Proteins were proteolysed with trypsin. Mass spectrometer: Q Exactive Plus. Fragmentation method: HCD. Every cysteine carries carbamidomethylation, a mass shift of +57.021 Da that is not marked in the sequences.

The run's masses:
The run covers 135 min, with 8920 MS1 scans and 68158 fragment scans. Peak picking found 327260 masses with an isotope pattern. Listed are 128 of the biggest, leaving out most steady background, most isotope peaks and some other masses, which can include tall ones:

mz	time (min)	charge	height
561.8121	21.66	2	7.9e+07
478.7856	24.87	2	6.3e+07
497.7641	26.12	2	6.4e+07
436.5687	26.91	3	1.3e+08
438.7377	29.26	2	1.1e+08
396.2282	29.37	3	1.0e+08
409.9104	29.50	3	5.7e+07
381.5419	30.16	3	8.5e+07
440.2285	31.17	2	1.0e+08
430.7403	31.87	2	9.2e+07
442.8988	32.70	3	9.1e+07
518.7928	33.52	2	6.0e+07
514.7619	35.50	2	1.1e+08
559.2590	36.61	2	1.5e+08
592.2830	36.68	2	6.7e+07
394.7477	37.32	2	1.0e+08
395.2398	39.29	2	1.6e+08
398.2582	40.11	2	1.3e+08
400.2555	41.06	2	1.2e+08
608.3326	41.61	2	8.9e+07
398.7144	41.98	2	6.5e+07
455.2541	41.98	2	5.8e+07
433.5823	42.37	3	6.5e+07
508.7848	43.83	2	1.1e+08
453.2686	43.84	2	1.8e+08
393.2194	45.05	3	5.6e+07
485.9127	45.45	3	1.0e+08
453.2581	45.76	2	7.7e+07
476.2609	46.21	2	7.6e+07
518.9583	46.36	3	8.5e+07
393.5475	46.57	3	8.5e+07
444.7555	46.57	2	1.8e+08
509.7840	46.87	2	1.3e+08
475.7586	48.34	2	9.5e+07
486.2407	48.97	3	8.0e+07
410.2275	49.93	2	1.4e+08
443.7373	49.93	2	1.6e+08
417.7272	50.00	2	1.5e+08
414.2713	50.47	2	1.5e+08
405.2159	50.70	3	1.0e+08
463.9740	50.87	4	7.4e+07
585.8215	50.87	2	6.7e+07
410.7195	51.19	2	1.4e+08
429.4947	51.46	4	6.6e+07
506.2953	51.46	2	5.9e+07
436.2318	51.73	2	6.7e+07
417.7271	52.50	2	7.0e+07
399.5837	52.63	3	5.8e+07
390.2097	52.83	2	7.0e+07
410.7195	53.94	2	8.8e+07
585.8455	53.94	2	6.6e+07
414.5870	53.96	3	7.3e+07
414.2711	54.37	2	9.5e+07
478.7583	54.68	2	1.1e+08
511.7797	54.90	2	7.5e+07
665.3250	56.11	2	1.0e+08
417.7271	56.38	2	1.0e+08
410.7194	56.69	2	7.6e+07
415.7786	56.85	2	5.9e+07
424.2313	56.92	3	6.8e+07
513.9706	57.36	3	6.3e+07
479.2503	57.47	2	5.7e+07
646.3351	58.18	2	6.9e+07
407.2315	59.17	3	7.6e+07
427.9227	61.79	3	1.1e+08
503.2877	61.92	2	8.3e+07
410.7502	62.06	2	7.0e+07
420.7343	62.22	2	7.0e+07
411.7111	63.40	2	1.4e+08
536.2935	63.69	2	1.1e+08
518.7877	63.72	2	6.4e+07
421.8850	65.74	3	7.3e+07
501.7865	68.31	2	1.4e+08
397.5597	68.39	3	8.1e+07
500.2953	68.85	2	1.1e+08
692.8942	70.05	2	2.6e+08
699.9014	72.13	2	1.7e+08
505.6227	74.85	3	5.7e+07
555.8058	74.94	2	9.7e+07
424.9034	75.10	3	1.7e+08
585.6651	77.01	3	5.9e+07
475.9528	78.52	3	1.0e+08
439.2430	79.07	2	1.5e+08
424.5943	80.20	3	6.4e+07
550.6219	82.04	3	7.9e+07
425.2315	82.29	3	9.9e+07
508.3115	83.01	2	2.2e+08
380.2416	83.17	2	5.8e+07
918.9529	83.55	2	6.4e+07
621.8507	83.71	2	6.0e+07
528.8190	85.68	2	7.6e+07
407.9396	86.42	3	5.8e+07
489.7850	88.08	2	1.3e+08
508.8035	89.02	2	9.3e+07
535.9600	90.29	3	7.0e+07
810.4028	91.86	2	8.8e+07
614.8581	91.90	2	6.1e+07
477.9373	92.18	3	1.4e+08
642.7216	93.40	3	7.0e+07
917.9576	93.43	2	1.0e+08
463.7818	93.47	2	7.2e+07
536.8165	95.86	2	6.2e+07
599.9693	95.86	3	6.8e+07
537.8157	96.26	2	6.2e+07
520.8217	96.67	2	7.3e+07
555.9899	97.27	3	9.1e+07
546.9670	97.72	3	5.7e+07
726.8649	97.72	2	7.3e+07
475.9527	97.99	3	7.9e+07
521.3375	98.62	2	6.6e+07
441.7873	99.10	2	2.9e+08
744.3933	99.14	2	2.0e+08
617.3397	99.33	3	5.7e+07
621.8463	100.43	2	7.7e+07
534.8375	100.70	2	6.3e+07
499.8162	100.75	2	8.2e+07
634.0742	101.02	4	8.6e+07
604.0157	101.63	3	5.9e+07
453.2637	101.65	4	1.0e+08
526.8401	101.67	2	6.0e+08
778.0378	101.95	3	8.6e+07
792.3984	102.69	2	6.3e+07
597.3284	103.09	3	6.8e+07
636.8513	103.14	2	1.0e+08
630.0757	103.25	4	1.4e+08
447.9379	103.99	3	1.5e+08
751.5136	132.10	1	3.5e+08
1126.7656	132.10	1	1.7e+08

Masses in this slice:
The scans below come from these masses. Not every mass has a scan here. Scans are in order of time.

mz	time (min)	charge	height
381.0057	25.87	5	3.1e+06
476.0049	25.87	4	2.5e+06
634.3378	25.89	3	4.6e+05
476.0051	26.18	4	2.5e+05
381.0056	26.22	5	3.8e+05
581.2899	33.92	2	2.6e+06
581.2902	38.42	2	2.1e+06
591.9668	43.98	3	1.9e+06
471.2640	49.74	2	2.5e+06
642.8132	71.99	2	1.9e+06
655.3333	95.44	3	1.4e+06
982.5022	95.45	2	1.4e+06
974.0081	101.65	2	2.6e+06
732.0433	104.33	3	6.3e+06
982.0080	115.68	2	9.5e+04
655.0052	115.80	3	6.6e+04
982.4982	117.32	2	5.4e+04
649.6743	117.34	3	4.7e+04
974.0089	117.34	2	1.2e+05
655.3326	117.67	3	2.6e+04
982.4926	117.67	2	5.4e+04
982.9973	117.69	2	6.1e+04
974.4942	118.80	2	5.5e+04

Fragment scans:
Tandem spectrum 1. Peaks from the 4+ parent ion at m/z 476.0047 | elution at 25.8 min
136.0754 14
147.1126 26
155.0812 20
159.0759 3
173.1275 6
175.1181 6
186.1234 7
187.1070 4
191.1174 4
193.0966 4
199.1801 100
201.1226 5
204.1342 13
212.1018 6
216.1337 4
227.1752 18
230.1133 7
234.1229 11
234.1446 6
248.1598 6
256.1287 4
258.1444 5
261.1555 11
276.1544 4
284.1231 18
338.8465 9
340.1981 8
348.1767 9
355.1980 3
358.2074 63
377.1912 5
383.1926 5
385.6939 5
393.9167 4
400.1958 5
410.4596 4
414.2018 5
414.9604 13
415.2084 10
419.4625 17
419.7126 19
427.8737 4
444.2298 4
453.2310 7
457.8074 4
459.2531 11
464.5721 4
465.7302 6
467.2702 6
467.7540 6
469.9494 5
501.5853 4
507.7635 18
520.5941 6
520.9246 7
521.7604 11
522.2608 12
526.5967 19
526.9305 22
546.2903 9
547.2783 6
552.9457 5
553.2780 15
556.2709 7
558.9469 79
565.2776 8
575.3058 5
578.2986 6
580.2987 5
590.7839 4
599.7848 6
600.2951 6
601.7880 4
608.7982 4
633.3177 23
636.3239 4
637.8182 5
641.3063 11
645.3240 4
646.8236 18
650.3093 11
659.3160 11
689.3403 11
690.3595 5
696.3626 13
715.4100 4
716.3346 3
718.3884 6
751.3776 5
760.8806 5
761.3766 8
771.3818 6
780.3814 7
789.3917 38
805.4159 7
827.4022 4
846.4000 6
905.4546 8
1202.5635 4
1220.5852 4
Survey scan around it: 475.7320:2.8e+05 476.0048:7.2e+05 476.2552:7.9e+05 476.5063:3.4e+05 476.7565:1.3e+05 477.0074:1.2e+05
Best hit: LIPGEVHRATGHSSTPGGK
P(correct): 99%
Annotated peaks: 147.1126 (y1) | 155.0812 (int(PG)) | 159.0759 (int(TG)) | 186.1234 (y2-H2O) | 187.1070 (y2-NH3) | 199.1801 (a2) | 204.1342 (y2) | 212.1018 (int(PGG)) | 227.1752 (b2) | 230.1133 (int(ATG)) | 256.1287 (int(TPG)) | 261.1555 (y3) | 284.1231 (int(PGE)) | 340.1981 (y4-H2O) | 358.2074 (y4) | 383.1926 (int(PGEV)) | 385.6939 (y8++) | 414.2018 (y9++) | 419.4625 (y17++++) | 419.7126 (y17++++ iso1) | 459.2531 (y5) | 464.5721 (y14+++) | 526.5967 (y16+++) | 526.9305 (y16+++ iso1) | 546.2903 (y6) | 558.9469 (y17+++) | 578.2986 (y12++) | 633.3177 (y7) | 637.8182 (y13-H2O++) | 646.8236 (y13++) | 696.3626 (y14++) | 760.8806 (y15++) | 761.3766 (y15++ iso1) | 780.3814 (y16-H2O++) | 789.3917 (y16++) | 827.4022 (y9)

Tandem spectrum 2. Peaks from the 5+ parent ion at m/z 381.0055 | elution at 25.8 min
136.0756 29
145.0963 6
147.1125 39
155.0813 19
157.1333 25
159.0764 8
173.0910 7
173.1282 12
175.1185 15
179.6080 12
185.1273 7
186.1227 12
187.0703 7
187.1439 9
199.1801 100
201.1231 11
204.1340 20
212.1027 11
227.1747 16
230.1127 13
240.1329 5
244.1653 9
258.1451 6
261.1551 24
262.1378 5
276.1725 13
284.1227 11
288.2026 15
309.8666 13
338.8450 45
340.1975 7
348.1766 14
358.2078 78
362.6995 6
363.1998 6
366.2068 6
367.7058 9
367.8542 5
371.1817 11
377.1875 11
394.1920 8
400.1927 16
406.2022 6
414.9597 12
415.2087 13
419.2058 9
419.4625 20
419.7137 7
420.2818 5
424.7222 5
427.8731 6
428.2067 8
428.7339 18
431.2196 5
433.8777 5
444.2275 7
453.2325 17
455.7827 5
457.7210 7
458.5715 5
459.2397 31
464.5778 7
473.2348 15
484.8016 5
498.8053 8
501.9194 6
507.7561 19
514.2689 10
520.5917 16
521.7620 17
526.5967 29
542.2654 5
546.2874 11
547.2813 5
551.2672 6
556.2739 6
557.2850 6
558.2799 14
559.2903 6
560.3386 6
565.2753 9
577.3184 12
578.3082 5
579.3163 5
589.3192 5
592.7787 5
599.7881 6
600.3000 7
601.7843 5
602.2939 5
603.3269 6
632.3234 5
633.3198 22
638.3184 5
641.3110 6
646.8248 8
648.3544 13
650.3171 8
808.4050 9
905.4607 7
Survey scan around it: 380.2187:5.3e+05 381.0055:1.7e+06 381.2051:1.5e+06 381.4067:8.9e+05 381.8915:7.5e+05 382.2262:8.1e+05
The same neutral mass as scan 1, at another charge and at about the same time. Recurring here: that scan's y2, y3, y4, y6, y7, y13++, y14+++ and y16+++.
Best hit: LIPGEVHRATGHSSTPGGK
P(correct): 99%
Annotated peaks: 147.1125 (y1) | 179.6080 (y4++) | 186.1227 (y2-H2O) | 199.1801 (a2) | 204.1340 (y2) | 212.1027 (int(PGG)) | 227.1747 (b2) | 230.1127 (int(ATG)) | 261.1551 (y3) | 284.1227 (int(PGE)) | 340.1975 (y4-H2O) | 358.2078 (y4) | 464.5778 (y14+++) | 526.5967 (y16+++) | 546.2874 (y6) | 633.3198 (y7) | 638.3184 (y13-NH3++) | 646.8248 (y13++)

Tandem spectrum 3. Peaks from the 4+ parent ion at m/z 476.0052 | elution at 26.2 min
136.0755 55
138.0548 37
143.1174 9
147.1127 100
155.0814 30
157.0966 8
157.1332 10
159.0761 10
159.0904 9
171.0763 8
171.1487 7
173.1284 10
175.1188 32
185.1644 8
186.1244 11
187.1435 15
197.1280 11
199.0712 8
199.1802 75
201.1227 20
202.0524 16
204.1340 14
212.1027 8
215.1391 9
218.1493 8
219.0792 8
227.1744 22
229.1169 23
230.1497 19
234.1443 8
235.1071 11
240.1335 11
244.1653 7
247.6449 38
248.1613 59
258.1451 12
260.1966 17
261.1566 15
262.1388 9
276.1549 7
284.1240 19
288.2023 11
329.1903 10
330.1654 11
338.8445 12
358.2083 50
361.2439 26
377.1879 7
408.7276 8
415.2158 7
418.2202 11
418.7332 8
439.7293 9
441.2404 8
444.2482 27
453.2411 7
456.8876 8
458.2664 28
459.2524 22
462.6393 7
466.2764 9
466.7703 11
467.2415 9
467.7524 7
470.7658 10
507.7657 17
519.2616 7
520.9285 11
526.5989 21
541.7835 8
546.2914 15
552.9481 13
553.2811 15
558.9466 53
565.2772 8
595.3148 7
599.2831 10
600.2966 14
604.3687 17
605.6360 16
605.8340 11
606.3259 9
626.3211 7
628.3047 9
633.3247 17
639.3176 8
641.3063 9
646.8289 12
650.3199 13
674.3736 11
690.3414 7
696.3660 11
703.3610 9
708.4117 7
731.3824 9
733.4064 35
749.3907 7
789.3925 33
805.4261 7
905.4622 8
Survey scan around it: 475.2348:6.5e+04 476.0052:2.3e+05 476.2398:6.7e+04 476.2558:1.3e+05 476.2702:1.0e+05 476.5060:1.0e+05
The same neutral mass as scan 2, in a different charge state and at about the same time. The peaks in common include that scan's y1, y2, y3, y4, y6, y7, y13++ and y16+++.
Best hit: LIPGEVHRATGHSSTPGGK
P(correct): 99%
Annotated peaks: 147.1127 (y1) | 186.1244 (y2-H2O) | 199.1802 (a2) | 204.1340 (y2) | 212.1027 (int(PGG)) | 227.1744 (b2) | 261.1566 (y3) | 284.1240 (int(PGE)) | 329.1903 (int(RAT)) | 358.2083 (y4) | 441.2404 (y5-H2O) | 459.2524 (y5) | 526.5989 (y16+++) | 546.2914 (y6) | 558.9466 (y17+++) | 626.3211 (b12-NH3++) | 633.3247 (y7) | 646.8289 (y13++) | 696.3660 (y14++) | 789.3925 (y16++)

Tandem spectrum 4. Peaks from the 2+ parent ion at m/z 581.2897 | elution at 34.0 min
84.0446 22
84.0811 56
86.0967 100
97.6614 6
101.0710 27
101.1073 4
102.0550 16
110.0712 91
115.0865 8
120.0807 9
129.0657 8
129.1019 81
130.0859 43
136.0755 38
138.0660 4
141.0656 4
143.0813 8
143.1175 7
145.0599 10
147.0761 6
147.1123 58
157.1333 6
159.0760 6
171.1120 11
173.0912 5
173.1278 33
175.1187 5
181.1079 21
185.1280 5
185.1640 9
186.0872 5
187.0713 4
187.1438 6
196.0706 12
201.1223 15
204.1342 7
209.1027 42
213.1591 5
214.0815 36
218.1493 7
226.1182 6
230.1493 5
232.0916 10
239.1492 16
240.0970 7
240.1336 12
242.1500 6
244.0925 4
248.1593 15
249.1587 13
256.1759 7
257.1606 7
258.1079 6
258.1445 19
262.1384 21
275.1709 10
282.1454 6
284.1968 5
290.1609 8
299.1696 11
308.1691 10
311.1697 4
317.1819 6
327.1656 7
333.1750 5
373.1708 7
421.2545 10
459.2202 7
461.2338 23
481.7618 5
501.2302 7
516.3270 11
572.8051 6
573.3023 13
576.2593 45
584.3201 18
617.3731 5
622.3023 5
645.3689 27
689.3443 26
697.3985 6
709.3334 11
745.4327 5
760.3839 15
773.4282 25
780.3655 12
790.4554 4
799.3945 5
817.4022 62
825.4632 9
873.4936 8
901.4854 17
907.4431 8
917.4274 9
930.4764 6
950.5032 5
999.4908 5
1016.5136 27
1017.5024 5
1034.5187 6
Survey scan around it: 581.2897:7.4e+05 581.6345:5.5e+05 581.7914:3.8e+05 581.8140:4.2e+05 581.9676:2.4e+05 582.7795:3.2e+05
Best hit: GSSLGALN[Deamidated]GEQK
P(correct): 99%
Annotated peaks: 84.0446 (immonium E-H2O) | 84.0811 (immonium K-NH3) | 86.0967 (immonium L/I) | 101.0710 (immonium Q) | 101.1073 (immonium K) | 102.0550 (immonium E) | 129.1019 (y1-H2O) | 130.0859 (y1-NH3) | 145.0599 (b2) | 147.1123 (y1) | 214.0815 (b3-H2O) | 232.0916 (b3) | 242.1500 (int(LGA)) | 257.1606 (y2-H2O) | 258.1445 (y2-NH3) | 275.1709 (y2) | 327.1656 (b4-H2O) | 461.2338 (y4) | 576.2593 (y5) | 689.3443 (y6) | 760.3839 (y7) | 799.3945 (y8-H2O) | 817.4022 (y8) | 930.4764 (y9)

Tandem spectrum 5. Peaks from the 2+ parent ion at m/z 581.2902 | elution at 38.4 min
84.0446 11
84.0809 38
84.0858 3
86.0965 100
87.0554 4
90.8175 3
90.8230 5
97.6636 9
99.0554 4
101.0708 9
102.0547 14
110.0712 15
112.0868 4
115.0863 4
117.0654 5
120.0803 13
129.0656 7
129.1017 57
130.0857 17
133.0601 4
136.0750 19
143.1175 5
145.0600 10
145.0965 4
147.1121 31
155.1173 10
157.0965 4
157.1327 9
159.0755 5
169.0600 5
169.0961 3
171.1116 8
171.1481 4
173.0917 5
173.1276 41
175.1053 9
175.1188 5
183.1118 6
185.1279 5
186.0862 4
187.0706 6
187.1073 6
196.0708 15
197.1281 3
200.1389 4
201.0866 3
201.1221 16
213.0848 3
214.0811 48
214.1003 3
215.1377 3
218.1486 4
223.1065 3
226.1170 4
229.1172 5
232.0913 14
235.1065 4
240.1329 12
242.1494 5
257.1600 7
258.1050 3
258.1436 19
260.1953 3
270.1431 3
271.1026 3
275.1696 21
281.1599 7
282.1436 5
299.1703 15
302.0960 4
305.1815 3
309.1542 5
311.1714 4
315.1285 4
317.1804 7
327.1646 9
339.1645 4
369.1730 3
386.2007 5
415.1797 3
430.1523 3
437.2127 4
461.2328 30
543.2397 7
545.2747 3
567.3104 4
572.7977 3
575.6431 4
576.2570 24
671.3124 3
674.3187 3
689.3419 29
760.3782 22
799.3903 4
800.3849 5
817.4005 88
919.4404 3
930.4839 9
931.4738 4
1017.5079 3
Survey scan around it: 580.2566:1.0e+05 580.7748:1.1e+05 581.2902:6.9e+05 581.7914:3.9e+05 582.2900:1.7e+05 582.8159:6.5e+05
The same precursor as scan 4, but 4 min later. Shared peaks include that scan's y1, y2, y4, y5, y6, y7, y8 and y9.
Best hit: GSSLGALN[Deamidated]GEQK
P(correct): 99%
Annotated peaks: 84.0446 (immonium E-H2O) | 84.0809 (immonium K-NH3) | 86.0965 (immonium L/I) | 101.0708 (immonium Q) | 102.0547 (immonium E) | 117.0654 (a2) | 129.0656 (int(GA)) | 129.1017 (y1-H2O) | 130.0857 (y1-NH3) | 143.1175 (int(LG-CO)) | 145.0600 (b2) | 147.1121 (y1) | 157.1327 (int(AL-CO)) | 159.0755 (int(GE-CO)) | 169.0600 (int(GE-H2O)) | 171.1116 (int(LG)) | 173.1276 (int(SL-CO)) | 183.1118 (int(SL-H2O)) | 185.1279 (int(AL)) | 187.0706 (int(GE)) | 201.1221 (int(SL)) | 214.0811 (b3-H2O) | 229.1172 (int(LN[Deamidated])) | 232.0913 (b3) | 242.1494 (int(LGA)) | 257.1600 (y2-H2O) | 258.1050 (int(EQ)) | 258.1436 (y2-NH3) | 275.1696 (y2) | 302.0960 (int(N[Deamidated]GE)) | 315.1285 (int(GEQ)) | 327.1646 (b4-H2O) | 386.2007 (y3-H2O) | 415.1797 (int(LN[Deamidated]GE)) | 430.1523 (int(N[Deamidated]GEQ)) | 461.2328 (y4) | 576.2570 (y5) | 689.3419 (y6) | 760.3782 (y7) | 799.3903 (y8-H2O) | 817.4005 (y8) | 930.4839 (y9) | 1017.5079 (y10)

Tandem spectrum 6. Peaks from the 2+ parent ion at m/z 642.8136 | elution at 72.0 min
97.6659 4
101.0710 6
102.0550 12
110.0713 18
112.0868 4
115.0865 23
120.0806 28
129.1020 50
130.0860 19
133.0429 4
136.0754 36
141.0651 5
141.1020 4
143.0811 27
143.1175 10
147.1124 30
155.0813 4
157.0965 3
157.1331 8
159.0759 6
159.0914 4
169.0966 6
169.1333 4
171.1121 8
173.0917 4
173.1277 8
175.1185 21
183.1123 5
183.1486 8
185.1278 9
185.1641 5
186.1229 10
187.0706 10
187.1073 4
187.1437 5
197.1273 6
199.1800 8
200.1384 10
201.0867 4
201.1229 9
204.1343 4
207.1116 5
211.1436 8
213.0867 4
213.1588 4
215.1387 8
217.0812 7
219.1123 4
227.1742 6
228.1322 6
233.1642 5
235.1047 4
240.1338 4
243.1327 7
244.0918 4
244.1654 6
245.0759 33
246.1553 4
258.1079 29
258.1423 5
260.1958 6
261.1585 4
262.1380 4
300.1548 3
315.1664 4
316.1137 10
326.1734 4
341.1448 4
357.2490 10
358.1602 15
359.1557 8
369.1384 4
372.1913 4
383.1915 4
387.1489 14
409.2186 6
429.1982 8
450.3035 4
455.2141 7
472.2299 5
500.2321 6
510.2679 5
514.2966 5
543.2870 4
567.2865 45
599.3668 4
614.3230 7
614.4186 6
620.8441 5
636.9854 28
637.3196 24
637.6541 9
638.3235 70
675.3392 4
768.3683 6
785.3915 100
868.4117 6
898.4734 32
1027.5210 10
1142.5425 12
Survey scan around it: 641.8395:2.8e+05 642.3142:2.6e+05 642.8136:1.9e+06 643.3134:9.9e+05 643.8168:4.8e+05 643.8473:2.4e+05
Best hit: AADELFAGTYAR
P(correct): 99%
Annotated peaks: 102.0550 (immonium E) | 112.0868 (immonium R-NH3) | 115.0865 (a2) | 120.0806 (immonium F) | 136.0754 (immonium Y) | 141.0651 (int(GT-H2O)) | 143.0811 (b2) | 159.0759 (int(GT)) | 175.1185 (y1) | 187.0706 (int(AD)) | 207.1116 (int(YA-CO)) | 215.1387 (int(EL-CO)) | 217.0812 (int(DE-CO)) | 219.1123 (int(FA)) | 233.1642 (int(LF-CO)) | 235.1047 (int(YA)) | 243.1327 (int(EL)) | 245.0759 (int(DE)) | 246.1553 (y2) | 258.1079 (b3) | 261.1585 (int(LF)) | 316.1137 (int(ADE)) | 358.1602 (int(DEL)) | 359.1557 (a4) | 369.1384 (b4-H2O) | 387.1489 (b4) | 409.2186 (y3) | 429.1982 (int(ADEL)) | 500.2321 (b5) | 510.2679 (y4) | 567.2865 (y5) | 638.3235 (y6) | 768.3683 (y7-NH3) | 785.3915 (y7) | 898.4734 (y8) | 1027.5210 (y9) | 1142.5425 (y10)

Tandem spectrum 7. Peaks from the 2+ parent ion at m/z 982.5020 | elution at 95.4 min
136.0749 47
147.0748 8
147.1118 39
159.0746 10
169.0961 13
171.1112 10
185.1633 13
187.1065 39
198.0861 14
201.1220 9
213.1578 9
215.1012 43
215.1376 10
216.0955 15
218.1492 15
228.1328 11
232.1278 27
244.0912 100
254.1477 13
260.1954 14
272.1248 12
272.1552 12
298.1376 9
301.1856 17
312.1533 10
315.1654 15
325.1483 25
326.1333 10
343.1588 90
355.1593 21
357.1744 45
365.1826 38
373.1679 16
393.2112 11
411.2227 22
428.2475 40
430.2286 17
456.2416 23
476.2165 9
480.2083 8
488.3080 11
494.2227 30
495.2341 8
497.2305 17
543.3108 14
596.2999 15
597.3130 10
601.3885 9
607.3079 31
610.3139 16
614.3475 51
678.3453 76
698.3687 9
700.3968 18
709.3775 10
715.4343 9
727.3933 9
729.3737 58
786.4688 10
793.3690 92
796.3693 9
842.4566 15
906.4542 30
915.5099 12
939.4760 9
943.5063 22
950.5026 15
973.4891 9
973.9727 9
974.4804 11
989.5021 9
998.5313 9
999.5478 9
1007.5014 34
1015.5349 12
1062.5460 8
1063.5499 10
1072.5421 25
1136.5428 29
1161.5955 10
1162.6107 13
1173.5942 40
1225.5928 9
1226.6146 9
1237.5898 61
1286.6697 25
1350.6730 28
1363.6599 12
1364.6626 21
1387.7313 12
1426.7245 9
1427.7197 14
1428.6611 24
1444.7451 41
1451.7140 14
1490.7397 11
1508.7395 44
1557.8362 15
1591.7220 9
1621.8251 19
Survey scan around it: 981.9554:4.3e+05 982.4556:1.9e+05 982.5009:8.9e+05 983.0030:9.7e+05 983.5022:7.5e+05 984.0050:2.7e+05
Best hit: VN[Deamidated]QIGTLTETLDAIEM[Oxidation]AK
P(correct): 95%
Annotated peaks: 147.1118 (y1) | 159.0746 (int(GT)) | 171.1112 (int(IG)) | 187.1065 (a2) | 201.1220 (y2-NH3) | 215.1012 (b2) | 215.1376 (int(TL)) | 216.0955 (int(N[Deamidated]Q-CO)) | 218.1492 (y2) | 244.0912 (int(N[Deamidated]Q)) | 301.1856 (y3-CH4SO) | 315.1654 (a3) | 325.1483 (b3-H2O) | 326.1333 (b3-NH3) | 343.1588 (b3) | 357.1744 (int(N[Deamidated]QI)) | 365.1826 (y3) | 428.2475 (a4) | 430.2286 (y4-CH4SO) | 456.2416 (b4) | 476.2165 (y4-H2O) | 494.2227 (y4) | 543.3108 (y5-CH4SO) | 596.2999 (b6-H2O) | 607.3079 (y5) | 614.3475 (y6-CH4SO) | 678.3453 (y6) | 709.3775 (b7-H2O) | 727.3933 (b7) | 729.3737 (y7-CH4SO) | 793.3690 (y7) | 842.4566 (y8-CH4SO) | 906.4542 (y8) | 939.4760 (b9-H2O) | 943.5063 (y9-CH4SO) | 973.4891 (p-H2O++) | 973.9727 (p-NH3++) | 974.4804 (p-NH3++ iso1) | 1007.5014 (y9) | 1072.5421 (y10-CH4SO) | 1136.5428 (y10) | 1173.5942 (y11-CH4SO) | 1237.5898 (y11) | 1286.6697 (y12-CH4SO) | 1350.6730 (y12) | 1387.7313 (y13-CH4SO) | 1444.7451 (y14-CH4SO) | 1451.7140 (y13) | 1490.7397 (y14-H2O) | 1508.7395 (y14) | 1557.8362 (y15-CH4SO) | 1621.8251 (y15)

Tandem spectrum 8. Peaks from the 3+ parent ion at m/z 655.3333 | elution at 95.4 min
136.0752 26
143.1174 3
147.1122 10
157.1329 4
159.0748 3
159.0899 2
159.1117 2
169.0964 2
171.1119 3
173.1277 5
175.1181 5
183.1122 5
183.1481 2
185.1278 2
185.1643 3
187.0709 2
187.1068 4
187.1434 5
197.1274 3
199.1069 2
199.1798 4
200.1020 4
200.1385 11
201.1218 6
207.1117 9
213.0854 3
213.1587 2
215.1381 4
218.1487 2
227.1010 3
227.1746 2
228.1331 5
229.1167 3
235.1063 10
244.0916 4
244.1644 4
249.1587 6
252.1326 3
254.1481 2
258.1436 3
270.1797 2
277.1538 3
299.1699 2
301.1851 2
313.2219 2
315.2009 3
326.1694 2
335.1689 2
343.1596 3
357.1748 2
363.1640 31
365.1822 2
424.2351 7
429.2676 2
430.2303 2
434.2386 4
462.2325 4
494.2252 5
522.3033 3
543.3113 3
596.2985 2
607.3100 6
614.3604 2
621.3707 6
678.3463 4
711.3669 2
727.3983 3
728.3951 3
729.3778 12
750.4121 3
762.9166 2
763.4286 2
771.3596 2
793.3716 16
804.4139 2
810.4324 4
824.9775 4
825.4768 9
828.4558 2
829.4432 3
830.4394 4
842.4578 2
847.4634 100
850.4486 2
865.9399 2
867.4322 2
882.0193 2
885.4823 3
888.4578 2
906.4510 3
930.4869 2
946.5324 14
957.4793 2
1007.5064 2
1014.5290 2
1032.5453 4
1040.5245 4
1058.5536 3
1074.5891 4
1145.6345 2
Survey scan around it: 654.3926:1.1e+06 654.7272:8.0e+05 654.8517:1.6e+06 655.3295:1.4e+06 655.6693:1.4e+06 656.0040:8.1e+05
Same neutral mass as scan 7, at another charge and at about the same time. The peaks in common include that scan's y2, y3, y4, y5, y6, y7, y8 and y9.
Best hit: VN[Deamidated]QIGTLTETLDAIEM[Oxidation]AK
P(correct): 70%
Competing matches: VNQ[Deamidated]IGTLTETLDAIEM[Oxidation]AK (30%)
Annotated peaks (best match): 147.1122 (y1) | 187.1068 (a2) | 200.1385 (y2-H2O) | 201.1218 (y2-NH3) | 218.1487 (y2) | 301.1851 (y3-CH4SO) | 343.1596 (b3) | 365.1822 (y3) | 430.2303 (y4-CH4SO) | 494.2252 (y4) | 543.3113 (y5-CH4SO) | 596.2985 (b6-H2O) | 607.3100 (y5) | 678.3463 (y6) | 727.3983 (b7) | 729.3778 (y7-CH4SO) | 793.3716 (y7) | 810.4324 (b8-H2O) | 842.4578 (y8-CH4SO) | 888.4578 (y8-H2O) | 906.4510 (y8) | 957.4793 (b9) | 1007.5064 (y9) | 1040.5245 (b10-H2O)

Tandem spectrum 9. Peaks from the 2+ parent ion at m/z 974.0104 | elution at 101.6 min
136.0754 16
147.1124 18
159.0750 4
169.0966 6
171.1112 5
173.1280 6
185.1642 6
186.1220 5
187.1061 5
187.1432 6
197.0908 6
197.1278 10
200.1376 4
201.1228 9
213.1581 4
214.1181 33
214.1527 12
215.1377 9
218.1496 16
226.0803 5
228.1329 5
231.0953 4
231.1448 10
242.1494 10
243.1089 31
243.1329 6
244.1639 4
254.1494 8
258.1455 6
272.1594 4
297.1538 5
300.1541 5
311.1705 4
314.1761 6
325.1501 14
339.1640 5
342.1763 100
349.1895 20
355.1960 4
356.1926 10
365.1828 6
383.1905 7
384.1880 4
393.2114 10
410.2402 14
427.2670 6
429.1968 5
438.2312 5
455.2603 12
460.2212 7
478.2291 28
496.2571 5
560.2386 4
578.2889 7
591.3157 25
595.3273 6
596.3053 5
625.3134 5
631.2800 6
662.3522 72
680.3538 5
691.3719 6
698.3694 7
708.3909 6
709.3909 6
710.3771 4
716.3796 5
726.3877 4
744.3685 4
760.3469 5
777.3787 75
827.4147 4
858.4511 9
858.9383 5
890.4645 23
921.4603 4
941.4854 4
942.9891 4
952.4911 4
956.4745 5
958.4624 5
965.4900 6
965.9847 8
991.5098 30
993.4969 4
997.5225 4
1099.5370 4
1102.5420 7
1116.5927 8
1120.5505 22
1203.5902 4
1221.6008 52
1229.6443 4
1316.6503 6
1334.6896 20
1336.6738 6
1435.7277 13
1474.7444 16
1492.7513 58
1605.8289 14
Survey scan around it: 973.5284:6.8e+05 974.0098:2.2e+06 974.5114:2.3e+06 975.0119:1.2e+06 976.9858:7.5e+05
Best hit: VNQIGTLTETLDAIEMAK
P(correct): 99%
Annotated peaks: 147.1124 (y1) | 159.0750 (int(GT)) | 171.1112 (int(IG)) | 186.1220 (a2) | 187.1432 (int(TL-CO)) | 197.0908 (b2-NH3) | 197.1278 (int(TL-H2O)) | 200.1376 (y2-H2O) | 201.1228 (y2-NH3) | 214.1181 (b2) | 214.1527 (int(QI-CO)) | 215.1377 (int(TL)) | 218.1496 (y2) | 231.0953 (int(TE)) | 242.1494 (int(QI)) | 243.1089 (int(NQ)) | 243.1329 (int(IE)) | 254.1494 (int(IGT-H2O)) | 272.1594 (int(IGT)) | 300.1541 (int(LDA)) | 325.1501 (b3-NH3) | 342.1763 (b3) | 349.1895 (y3) | 356.1926 (int(NQI)) | 427.2670 (a4) | 429.1968 (int(DAIE)) | 438.2312 (b4-NH3) | 455.2603 (b4) | 460.2212 (y4-H2O) | 478.2291 (y4) | 496.2571 (y9++) | 591.3157 (y5) | 596.3053 (b6-NH3) | 662.3522 (y6) | 709.3909 (b7-NH3) | 760.3469 (y7-NH3) | 777.3787 (y7) | 858.4511 (y16-H2O++) | 858.9383 (y16-NH3++) | 890.4645 (y8) | 965.4900 (p-NH3++) | 965.9847 (p-NH3++ iso1) | 991.5098 (y9) | 1102.5420 (y10-H2O) | 1120.5505 (y10) | 1203.5902 (y11-H2O) | 1221.6008 (y11) | 1334.6896 (y12) | 1435.7277 (y13) | 1474.7444 (y14-H2O) | 1492.7513 (y14) | 1605.8289 (y15)

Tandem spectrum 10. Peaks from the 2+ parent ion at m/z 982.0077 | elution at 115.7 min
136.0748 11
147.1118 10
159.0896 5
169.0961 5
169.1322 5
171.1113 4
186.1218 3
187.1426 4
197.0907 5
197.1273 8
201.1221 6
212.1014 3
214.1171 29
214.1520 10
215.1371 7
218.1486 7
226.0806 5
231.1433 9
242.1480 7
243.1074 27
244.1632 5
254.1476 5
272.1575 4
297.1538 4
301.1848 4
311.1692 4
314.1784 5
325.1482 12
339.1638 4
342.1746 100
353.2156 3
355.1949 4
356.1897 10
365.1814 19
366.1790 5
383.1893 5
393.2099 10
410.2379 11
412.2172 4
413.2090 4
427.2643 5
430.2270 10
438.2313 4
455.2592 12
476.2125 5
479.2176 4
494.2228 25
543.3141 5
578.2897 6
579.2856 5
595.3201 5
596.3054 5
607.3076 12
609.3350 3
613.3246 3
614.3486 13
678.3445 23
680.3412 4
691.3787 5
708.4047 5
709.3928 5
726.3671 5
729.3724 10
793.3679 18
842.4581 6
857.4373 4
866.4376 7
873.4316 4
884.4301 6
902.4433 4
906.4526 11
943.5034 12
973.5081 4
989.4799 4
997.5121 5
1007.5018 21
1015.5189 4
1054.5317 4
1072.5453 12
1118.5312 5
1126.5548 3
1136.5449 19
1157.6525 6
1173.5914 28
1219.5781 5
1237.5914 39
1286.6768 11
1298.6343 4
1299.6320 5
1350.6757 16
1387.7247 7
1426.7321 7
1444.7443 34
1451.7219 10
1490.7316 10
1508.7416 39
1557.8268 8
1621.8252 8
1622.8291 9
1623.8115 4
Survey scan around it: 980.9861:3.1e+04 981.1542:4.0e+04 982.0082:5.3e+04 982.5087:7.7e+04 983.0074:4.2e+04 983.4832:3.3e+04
Relative to scan 7, the neutral mass is about 0.99 Da lighter. Shared peaks include scan 7's y8, y9, y10, y11, y12, y13, y14 and y15. Moved by the same mass: scan 7's b2 to 214.1171, b3 to 342.1746, b4 to 455.2592.
Best hit: VNQIGTLTETLDAIEM[Oxidation]AK
P(correct): 99%
Annotated peaks: 147.1118 (y1) | 171.1113 (int(IG)) | 186.1218 (a2) | 187.1426 (int(TL-CO)) | 197.0907 (b2-NH3) | 197.1273 (int(TL-H2O)) | 201.1221 (y2-NH3) | 214.1171 (b2) | 214.1520 (int(QI-CO)) | 215.1371 (int(TL)) | 218.1486 (y2) | 242.1480 (int(QI)) | 243.1074 (int(NQ)) | 254.1476 (int(IGT-H2O)) | 272.1575 (int(IGT)) | 301.1848 (y3-CH4SO) | 314.1784 (a3) | 325.1482 (b3-NH3) | 342.1746 (b3) | 356.1897 (int(NQI)) | 365.1814 (y3) | 413.2090 (int(NQIG)) | 427.2643 (a4) | 430.2270 (y4-CH4SO) | 438.2313 (b4-NH3) | 455.2592 (b4) | 476.2125 (y4-H2O) | 494.2228 (y4) | 543.3141 (y5-CH4SO) | 595.3201 (b6-H2O) | 596.3054 (b6-NH3) | 607.3076 (y5) | 613.3246 (b6) | 614.3486 (y6-CH4SO) | 678.3445 (y6) | 708.4047 (b7-H2O) | 726.3671 (y13++) | 729.3724 (y7-CH4SO) | 793.3679 (y7) | 842.4581 (y8-CH4SO) | 866.4376 (y16-H2O++) | 906.4526 (y8) | 943.5034 (y9-CH4SO) | 1007.5018 (y9) | 1072.5453 (y10-CH4SO) | 1118.5312 (y10-H2O) | 1136.5449 (y10) | 1173.5914 (y11-CH4SO) | 1219.5781 (y11-H2O) | 1237.5914 (y11) | 1286.6768 (y12-CH4SO) | 1350.6757 (y12) | 1387.7247 (y13-CH4SO) | 1444.7443 (y14-CH4SO) | 1451.7219 (y13) | 1490.7316 (y14-H2O) | 1508.7416 (y14) | 1557.8268 (y15-CH4SO) | 1621.8252 (y15) | 1622.8291 (y15 iso1)

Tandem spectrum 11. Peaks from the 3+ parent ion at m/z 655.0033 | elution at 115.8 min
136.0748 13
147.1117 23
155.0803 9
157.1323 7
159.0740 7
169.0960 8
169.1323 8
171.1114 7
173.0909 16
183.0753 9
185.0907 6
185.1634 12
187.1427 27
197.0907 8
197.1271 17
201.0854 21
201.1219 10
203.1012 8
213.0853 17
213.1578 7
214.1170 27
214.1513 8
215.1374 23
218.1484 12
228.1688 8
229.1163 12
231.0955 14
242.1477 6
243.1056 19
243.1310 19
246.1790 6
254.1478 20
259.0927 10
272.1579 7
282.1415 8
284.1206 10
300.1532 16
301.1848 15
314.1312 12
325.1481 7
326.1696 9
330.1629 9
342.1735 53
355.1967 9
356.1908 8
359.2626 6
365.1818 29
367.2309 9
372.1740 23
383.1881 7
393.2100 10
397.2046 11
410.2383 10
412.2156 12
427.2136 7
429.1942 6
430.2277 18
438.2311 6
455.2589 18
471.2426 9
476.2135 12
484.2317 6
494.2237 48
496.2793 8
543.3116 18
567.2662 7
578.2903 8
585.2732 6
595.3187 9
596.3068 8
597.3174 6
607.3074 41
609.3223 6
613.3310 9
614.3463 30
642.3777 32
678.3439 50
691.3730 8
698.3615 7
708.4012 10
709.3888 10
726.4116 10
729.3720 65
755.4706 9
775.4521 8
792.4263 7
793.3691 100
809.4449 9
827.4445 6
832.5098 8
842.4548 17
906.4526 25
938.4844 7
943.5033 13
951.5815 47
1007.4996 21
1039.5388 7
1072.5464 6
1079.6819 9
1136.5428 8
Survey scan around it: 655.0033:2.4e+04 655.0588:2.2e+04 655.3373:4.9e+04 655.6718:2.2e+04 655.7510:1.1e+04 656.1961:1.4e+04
Same neutral mass as scan 10, in a different charge state and at about the same time. Shared peaks include scan 10's y3, y4, y5, y6, y7, y8, y9 and y10.
Best hit: VNQIGTLTETLDAIEM[Oxidation]AK
P(correct): 90%
Annotated peaks: 147.1117 (y1) | 197.0907 (b2-NH3) | 201.1219 (y2-NH3) | 214.1170 (b2) | 218.1484 (y2) | 254.1478 (int(IGT-H2O)) | 272.1579 (int(IGT)) | 301.1848 (y3-CH4SO) | 325.1481 (b3-NH3) | 330.1629 (int(TLD)) | 342.1735 (b3) | 356.1908 (int(NQI)) | 365.1818 (y3) | 429.1942 (int(DAIE)) | 430.2277 (y4-CH4SO) | 438.2311 (b4-NH3) | 455.2589 (b4) | 476.2135 (y4-H2O) | 494.2237 (y4) | 543.3116 (y5-CH4SO) | 595.3187 (b6-H2O) | 607.3074 (y5) | 613.3310 (b6) | 614.3463 (y6-CH4SO) | 678.3439 (y6) | 708.4012 (b7-H2O) | 709.3888 (b7-NH3) | 726.4116 (b7) | 729.3720 (y7-CH4SO) | 793.3691 (y7) | 809.4449 (b8-H2O) | 842.4548 (y8-CH4SO) | 906.4526 (y8) | 938.4844 (b9-H2O) | 943.5033 (y9-CH4SO) | 1007.4996 (y9) | 1039.5388 (b10-H2O) | 1072.5464 (y10-CH4SO) | 1136.5428 (y10)
Probably co-isolated: EAVIEEIVKPVLPADLVK/3 at m/z 654.72, with 201.0854 (b2) | 246.1790 (y2) | 300.1532 (b3) | 359.2626 (y3) | 642.3777 (y6) | 951.5815 (y9)

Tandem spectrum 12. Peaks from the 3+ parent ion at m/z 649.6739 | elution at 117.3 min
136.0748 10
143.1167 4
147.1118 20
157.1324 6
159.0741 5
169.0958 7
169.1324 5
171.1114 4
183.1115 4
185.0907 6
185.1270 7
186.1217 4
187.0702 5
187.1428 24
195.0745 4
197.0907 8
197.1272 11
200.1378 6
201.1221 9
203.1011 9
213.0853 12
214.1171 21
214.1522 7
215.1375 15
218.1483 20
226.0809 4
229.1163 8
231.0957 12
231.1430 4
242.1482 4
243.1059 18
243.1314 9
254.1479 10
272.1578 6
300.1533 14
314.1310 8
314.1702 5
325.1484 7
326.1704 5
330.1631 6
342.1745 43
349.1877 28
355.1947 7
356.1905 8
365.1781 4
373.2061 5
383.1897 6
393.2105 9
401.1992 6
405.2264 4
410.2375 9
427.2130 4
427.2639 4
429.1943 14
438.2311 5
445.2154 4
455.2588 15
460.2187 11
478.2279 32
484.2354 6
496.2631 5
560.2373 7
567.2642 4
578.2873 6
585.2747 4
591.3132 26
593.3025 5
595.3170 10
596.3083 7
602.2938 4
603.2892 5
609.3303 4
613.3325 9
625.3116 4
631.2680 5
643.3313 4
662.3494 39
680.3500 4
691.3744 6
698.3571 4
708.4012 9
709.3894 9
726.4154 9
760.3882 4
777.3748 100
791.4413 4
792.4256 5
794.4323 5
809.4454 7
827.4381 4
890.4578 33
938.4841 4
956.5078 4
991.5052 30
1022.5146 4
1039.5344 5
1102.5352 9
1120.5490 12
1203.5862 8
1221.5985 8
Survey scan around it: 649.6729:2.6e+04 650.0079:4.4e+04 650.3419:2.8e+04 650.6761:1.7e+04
The same neutral mass as scan 9, at another charge, but 16 min later. The peaks in common include scan 9's y4, y5, y6, y7, y8, y9, y10 and y11.
Best hit: VNQIGTLTETLDAIEMAK
P(correct): 99%
Annotated peaks: 143.1167 (int(IG-CO)) | 147.1118 (y1) | 157.1324 (int(AI-CO)) | 159.0741 (int(GT)) | 171.1114 (int(IG)) | 185.1270 (int(AI)) | 186.1217 (a2) | 187.0702 (int(DA)) | 187.1428 (int(TL-CO)) | 197.0907 (b2-NH3) | 197.1272 (int(TL-H2O)) | 200.1378 (y2-H2O) | 201.1221 (y2-NH3) | 203.1011 (int(TE-CO)) | 213.0853 (int(TE-H2O)) | 214.1171 (b2) | 214.1522 (int(QI-CO)) | 215.1375 (int(TL)) | 218.1483 (y2) | 229.1163 (int(LD)) | 231.0957 (int(TE)) | 242.1482 (int(QI)) | 243.1059 (int(NQ)) | 243.1314 (int(IE)) | 254.1479 (int(IGT-H2O)) | 272.1578 (int(IGT)) | 300.1533 (int(LDA)) | 314.1702 (int(AIE)) | 325.1484 (b3-NH3) | 330.1631 (int(TLD)) | 342.1745 (b3) | 349.1877 (y3) | 356.1905 (int(NQI)) | 373.2061 (int(GTLT)) | 401.1992 (int(TLDA)) | 427.2639 (a4) | 429.1943 (int(DAIE)) | 438.2311 (b4-NH3) | 455.2588 (b4) | 460.2187 (y4-H2O) | 478.2279 (y4) | 591.3132 (y5) | 595.3170 (b6-H2O) | 602.2938 (y11-H2O++) | 662.3494 (y6) | 708.4012 (b7-H2O) | 709.3894 (b7-NH3) | 726.4154 (b7) | 777.3748 (y7) | 809.4454 (b8-H2O) | 890.4578 (y8) | 938.4841 (b9-H2O) | 991.5052 (y9) | 1039.5344 (b10-H2O) | 1102.5352 (y10-H2O) | 1120.5490 (y10) | 1203.5862 (y11-H2O) | 1221.5985 (y11)

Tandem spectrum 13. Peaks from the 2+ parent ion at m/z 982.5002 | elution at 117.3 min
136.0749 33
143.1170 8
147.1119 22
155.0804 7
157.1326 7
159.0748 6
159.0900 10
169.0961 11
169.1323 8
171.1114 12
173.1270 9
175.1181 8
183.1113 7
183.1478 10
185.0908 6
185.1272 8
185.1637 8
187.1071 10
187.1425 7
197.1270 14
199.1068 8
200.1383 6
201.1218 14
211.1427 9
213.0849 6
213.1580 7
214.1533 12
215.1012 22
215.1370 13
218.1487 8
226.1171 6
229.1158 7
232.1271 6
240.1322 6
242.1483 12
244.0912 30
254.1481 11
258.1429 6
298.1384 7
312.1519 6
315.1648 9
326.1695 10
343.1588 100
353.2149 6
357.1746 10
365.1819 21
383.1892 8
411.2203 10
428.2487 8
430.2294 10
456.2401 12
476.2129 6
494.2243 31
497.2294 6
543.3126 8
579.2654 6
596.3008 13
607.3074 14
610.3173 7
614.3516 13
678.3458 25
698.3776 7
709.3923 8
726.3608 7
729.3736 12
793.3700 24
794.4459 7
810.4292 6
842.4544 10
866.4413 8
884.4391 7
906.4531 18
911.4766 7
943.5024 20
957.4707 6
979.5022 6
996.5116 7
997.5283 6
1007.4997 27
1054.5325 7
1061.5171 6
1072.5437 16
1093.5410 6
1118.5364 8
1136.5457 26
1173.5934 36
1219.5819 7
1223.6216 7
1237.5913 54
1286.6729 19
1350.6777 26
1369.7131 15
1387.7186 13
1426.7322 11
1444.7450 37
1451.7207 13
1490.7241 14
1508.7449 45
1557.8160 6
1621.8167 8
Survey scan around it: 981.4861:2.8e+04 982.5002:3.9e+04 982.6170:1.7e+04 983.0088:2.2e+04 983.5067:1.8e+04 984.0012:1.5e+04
The same precursor as scan 7, but 22 min later. The peaks in common include scan 7's y8, y9, y10, y11, y12, y13, y14 and y15.
Best hit: VN[Deamidated]QIGTLTETLDAIEM[Oxidation]AK
P(correct): 95%
Annotated peaks: 143.1170 (int(IG-CO)) | 147.1119 (y1) | 157.1326 (int(AI-CO)) | 159.0748 (int(GT)) | 171.1114 (int(IG)) | 185.1272 (int(AI)) | 187.1071 (a2) | 187.1425 (int(TL-CO)) | 197.1270 (int(TL-H2O)) | 200.1383 (y2-H2O) | 201.1218 (y2-NH3) | 214.1533 (int(QI-CO)) | 215.1012 (b2) | 215.1370 (int(TL)) | 218.1487 (y2) | 229.1158 (int(LD)) | 242.1483 (int(QI)) | 244.0912 (int(N[Deamidated]Q)) | 315.1648 (a3) | 343.1588 (b3) | 357.1746 (int(N[Deamidated]QI)) | 365.1819 (y3) | 428.2487 (a4) | 430.2294 (y4-CH4SO) | 456.2401 (b4) | 476.2129 (y4-H2O) | 494.2243 (y4) | 543.3126 (y5-CH4SO) | 596.3008 (b6-H2O) | 607.3074 (y5) | 678.3458 (y6) | 726.3608 (y13++) | 729.3736 (y7-CH4SO) | 793.3700 (y7) | 810.4292 (b8-H2O) | 842.4544 (y8-CH4SO) | 866.4413 (y16-H2O++) | 906.4531 (y8) | 943.5024 (y9-CH4SO) | 1007.4997 (y9) | 1072.5437 (y10-CH4SO) | 1118.5364 (y10-H2O) | 1136.5457 (y10) | 1173.5934 (y11-CH4SO) | 1219.5819 (y11-H2O) | 1237.5913 (y11) | 1286.6729 (y12-CH4SO) | 1350.6777 (y12) | 1387.7186 (y13-CH4SO) | 1444.7450 (y14-CH4SO) | 1451.7207 (y13) | 1490.7241 (y14-H2O) | 1508.7449 (y14) | 1557.8160 (y15-CH4SO) | 1621.8167 (y15)

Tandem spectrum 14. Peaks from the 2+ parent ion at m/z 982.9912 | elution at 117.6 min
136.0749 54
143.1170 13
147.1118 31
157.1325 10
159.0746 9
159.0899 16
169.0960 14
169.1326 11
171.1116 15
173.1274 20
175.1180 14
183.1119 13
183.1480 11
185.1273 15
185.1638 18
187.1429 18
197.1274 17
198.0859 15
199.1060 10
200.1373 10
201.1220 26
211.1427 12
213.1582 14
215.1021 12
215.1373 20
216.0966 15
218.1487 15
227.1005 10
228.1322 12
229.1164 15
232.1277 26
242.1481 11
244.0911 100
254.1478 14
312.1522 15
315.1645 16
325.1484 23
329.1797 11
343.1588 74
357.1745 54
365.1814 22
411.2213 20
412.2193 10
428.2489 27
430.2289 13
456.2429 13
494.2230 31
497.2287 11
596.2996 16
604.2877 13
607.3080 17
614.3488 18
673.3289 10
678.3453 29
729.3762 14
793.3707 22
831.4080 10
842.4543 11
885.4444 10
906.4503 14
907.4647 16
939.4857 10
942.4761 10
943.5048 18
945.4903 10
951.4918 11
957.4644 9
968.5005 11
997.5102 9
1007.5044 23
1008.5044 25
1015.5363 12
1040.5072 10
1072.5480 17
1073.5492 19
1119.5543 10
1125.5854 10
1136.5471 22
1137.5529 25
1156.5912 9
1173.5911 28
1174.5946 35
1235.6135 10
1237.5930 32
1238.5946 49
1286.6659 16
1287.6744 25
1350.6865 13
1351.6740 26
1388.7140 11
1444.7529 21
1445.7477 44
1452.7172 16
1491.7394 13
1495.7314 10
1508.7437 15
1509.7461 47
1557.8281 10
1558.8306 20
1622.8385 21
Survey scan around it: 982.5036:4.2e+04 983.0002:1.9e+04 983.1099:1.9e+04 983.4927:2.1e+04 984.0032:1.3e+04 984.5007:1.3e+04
Best hit: VN[Deamidated]QIGTLTETLDAIEM[Oxidation]AK via the M+1 peak
P(correct): 90%
Annotated peaks: 147.1118 (y1) | 200.1373 (y2-H2O) | 201.1220 (y2-NH3) | 215.1021 (b2) | 218.1487 (y2) | 315.1645 (a3) | 325.1484 (b3-H2O) | 343.1588 (b3) | 357.1745 (int(N[Deamidated]QI)) | 365.1814 (y3) | 428.2489 (a4) | 430.2289 (y4-CH4SO) | 456.2429 (b4) | 494.2230 (y4) | 596.2996 (b6-H2O) | 607.3080 (y5) | 614.3488 (y6-CH4SO) | 678.3453 (y6) | 729.3762 (y7-CH4SO) | 793.3707 (y7) | 842.4543 (y8-CH4SO) | 906.4503 (y8) | 943.5048 (y9-CH4SO) | 1007.5044 (y9) | 1008.5044 (y9 iso1) | 1072.5480 (y10-CH4SO) | 1073.5492 (y10-CH4SO iso1) | 1136.5471 (y10) | 1137.5529 (y10 iso1) | 1173.5911 (y11-CH4SO) | 1174.5946 (y11-CH4SO iso1) | 1237.5930 (y11) | 1238.5946 (y11 iso1) | 1350.6865 (y12) | 1444.7529 (y14-CH4SO) | 1445.7477 (y14-CH4SO iso1) | 1508.7437 (y14) | 1509.7461 (y14 iso1) | 1557.8281 (y15-CH4SO) | 1558.8306 (y15-CH4SO iso1)

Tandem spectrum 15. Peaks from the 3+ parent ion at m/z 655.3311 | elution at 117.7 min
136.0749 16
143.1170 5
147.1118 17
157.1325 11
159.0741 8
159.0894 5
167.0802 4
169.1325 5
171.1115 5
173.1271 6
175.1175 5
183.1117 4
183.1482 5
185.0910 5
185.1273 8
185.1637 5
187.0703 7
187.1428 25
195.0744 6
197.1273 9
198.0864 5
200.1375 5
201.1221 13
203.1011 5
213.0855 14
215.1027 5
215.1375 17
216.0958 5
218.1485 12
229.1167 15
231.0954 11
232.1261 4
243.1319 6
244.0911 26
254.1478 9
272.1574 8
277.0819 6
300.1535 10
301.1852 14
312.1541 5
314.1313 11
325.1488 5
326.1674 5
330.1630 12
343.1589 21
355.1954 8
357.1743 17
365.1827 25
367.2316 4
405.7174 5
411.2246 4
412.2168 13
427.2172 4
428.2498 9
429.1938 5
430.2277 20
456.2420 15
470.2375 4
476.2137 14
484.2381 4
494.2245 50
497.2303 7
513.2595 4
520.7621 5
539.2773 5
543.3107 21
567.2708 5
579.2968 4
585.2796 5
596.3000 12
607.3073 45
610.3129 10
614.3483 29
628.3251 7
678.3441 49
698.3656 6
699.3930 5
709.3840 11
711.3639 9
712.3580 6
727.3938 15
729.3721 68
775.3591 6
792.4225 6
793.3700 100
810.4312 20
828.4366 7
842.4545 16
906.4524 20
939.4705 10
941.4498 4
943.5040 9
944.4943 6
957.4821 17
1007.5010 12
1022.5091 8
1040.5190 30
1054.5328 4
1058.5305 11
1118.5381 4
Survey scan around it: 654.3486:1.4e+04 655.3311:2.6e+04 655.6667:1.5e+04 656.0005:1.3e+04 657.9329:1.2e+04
Same neutral mass as scan 13, in a different charge state and at about the same time. Recurring here: that scan's y2, y3, y4, y5, y6, y7, y8 and y9.
Best hit: VN[Deamidated]QIGTLTETLDAIEM[Oxidation]AK
P(correct): 95%
Annotated peaks: 143.1170 (int(IG-CO)) | 147.1118 (y1) | 157.1325 (int(AI-CO)) | 159.0741 (int(GT)) | 171.1115 (int(IG)) | 185.1273 (int(AI)) | 187.0703 (int(DA)) | 187.1428 (int(TL-CO)) | 197.1273 (int(TL-H2O)) | 200.1375 (y2-H2O) | 201.1221 (y2-NH3) | 203.1011 (int(TE-CO)) | 213.0855 (int(TE-H2O)) | 215.1027 (b2) | 215.1375 (int(TL)) | 216.0958 (int(N[Deamidated]Q-CO)) | 218.1485 (y2) | 229.1167 (int(LD)) | 231.0954 (int(TE)) | 243.1319 (int(IE)) | 244.0911 (int(N[Deamidated]Q)) | 254.1478 (int(IGT-H2O)) | 272.1574 (int(IGT)) | 277.0819 (int(EM[Oxidation])) | 300.1535 (int(LDA)) | 301.1852 (y3-CH4SO) | 312.1541 (int(TLD-H2O)) | 325.1488 (b3-H2O) | 330.1630 (int(TLD)) | 343.1589 (b3) | 357.1743 (int(N[Deamidated]QI)) | 365.1827 (y3) | 428.2498 (a4) | 429.1938 (int(DAIE)) | 430.2277 (y4-CH4SO) | 456.2420 (b4) | 476.2137 (y4-H2O) | 494.2245 (y4) | 513.2595 (b5) | 543.3107 (y5-CH4SO) | 596.3000 (b6-H2O) | 607.3073 (y5) | 614.3483 (y6-CH4SO) | 678.3441 (y6) | 709.3840 (b7-H2O) | 727.3938 (b7) | 729.3721 (y7-CH4SO) | 775.3591 (y7-H2O) | 793.3700 (y7) | 810.4312 (b8-H2O) | 828.4366 (b8) | 842.4545 (y8-CH4SO) | 906.4524 (y8) | 939.4705 (b9-H2O) | 943.5040 (y9-CH4SO) | 957.4821 (b9) | 1007.5010 (y9) | 1040.5190 (b10-H2O) | 1058.5305 (b10) | 1118.5381 (y10-H2O)

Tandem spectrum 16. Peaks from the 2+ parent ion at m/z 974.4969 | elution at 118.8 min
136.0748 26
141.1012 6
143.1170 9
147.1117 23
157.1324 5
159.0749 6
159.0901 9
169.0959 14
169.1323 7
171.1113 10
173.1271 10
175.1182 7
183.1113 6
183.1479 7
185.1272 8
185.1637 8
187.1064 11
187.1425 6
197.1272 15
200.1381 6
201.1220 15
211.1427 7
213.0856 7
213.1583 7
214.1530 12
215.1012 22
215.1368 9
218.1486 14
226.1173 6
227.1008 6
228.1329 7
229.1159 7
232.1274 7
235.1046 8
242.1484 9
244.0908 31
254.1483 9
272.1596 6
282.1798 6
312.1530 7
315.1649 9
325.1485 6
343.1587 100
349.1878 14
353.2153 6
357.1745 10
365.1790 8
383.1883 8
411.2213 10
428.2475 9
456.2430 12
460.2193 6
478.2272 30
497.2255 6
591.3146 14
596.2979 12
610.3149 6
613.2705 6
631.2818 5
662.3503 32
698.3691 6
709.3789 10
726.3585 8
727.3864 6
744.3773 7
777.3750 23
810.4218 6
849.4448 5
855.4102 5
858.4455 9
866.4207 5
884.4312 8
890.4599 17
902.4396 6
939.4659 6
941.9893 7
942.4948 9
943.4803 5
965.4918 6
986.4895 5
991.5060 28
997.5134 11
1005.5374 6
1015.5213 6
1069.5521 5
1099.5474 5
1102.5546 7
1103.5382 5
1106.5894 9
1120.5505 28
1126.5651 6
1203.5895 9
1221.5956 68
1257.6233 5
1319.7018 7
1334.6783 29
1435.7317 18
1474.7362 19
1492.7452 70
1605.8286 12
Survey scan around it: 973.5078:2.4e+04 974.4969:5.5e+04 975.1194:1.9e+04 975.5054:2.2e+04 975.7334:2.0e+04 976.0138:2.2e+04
Against scan 9, this peptide measures about 0.97 Da heavier. Shared peaks include scan 9's y8, y9, y10, y11, y12, y13, y14 and y15. Moved by the same mass: scan 9's b3 to 343.1587, b4 to 456.2430.
Best hit: VN[Deamidated]QIGTLTETLDAIEMAK
P(correct): 98%
Annotated peaks: 143.1170 (int(IG-CO)) | 147.1117 (y1) | 157.1324 (int(AI-CO)) | 159.0749 (int(GT)) | 171.1113 (int(IG)) | 185.1272 (int(AI)) | 187.1064 (a2) | 187.1425 (int(TL-CO)) | 197.1272 (int(TL-H2O)) | 200.1381 (y2-H2O) | 201.1220 (y2-NH3) | 214.1530 (int(QI-CO)) | 215.1012 (b2) | 215.1368 (int(TL)) | 218.1486 (y2) | 229.1159 (int(LD)) | 242.1484 (int(QI)) | 244.0908 (int(N[Deamidated]Q)) | 254.1483 (int(IGT-H2O)) | 272.1596 (int(IGT)) | 315.1649 (a3) | 325.1485 (b3-H2O) | 343.1587 (b3) | 349.1878 (y3) | 357.1745 (int(N[Deamidated]QI)) | 428.2475 (a4) | 456.2430 (b4) | 460.2193 (y4-H2O) | 478.2272 (y4) | 591.3146 (y5) | 596.2979 (b6-H2O) | 662.3503 (y6) | 709.3789 (b7-H2O) | 727.3864 (b7) | 777.3750 (y7) | 858.4455 (y16-H2O++) | 890.4599 (y8) | 939.4659 (b9-H2O) | 965.4918 (p-H2O++) | 991.5060 (y9) | 1120.5505 (y10) | 1203.5895 (y11-H2O) | 1221.5956 (y11) | 1334.6783 (y12) | 1435.7317 (y13) | 1474.7362 (y14-H2O) | 1492.7452 (y14) | 1605.8286 (y15)

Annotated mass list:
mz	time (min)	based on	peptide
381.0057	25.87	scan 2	LIPGEVHRATGHSSTPGGK
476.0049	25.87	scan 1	LIPGEVHRATGHSSTPGGK
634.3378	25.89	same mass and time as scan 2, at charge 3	LIPGEVHRATGHSSTPGGK
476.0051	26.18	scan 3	LIPGEVHRATGHSSTPGGK
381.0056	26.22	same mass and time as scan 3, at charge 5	LIPGEVHRATGHSSTPGGK
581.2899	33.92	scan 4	GSSLGALN[Deamidated]GEQK
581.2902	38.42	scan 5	GSSLGALN[Deamidated]GEQK
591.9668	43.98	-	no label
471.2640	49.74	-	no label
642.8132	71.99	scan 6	AADELFAGTYAR
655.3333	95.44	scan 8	VN[Deamidated]QIGTLTETLDAIEM[Oxidation]AK (site uncertain)
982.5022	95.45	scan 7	VN[Deamidated]QIGTLTETLDAIEM[Oxidation]AK
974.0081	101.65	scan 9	VNQIGTLTETLDAIEMAK
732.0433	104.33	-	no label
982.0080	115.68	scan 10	VNQIGTLTETLDAIEM[Oxidation]AK
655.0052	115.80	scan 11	VNQIGTLTETLDAIEM[Oxidation]AK
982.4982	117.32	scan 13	VN[Deamidated]QIGTLTETLDAIEM[Oxidation]AK
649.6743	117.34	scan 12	VNQIGTLTETLDAIEMAK
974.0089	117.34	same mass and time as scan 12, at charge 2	VNQIGTLTETLDAIEMAK
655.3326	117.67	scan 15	VN[Deamidated]QIGTLTETLDAIEM[Oxidation]AK
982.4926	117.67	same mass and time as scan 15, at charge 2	VN[Deamidated]QIGTLTETLDAIEM[Oxidation]AK
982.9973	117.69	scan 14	VN[Deamidated]QIGTLTETLDAIEM[Oxidation]AK via the M+1 peak
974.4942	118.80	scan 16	VN[Deamidated]QIGTLTETLDAIEMAK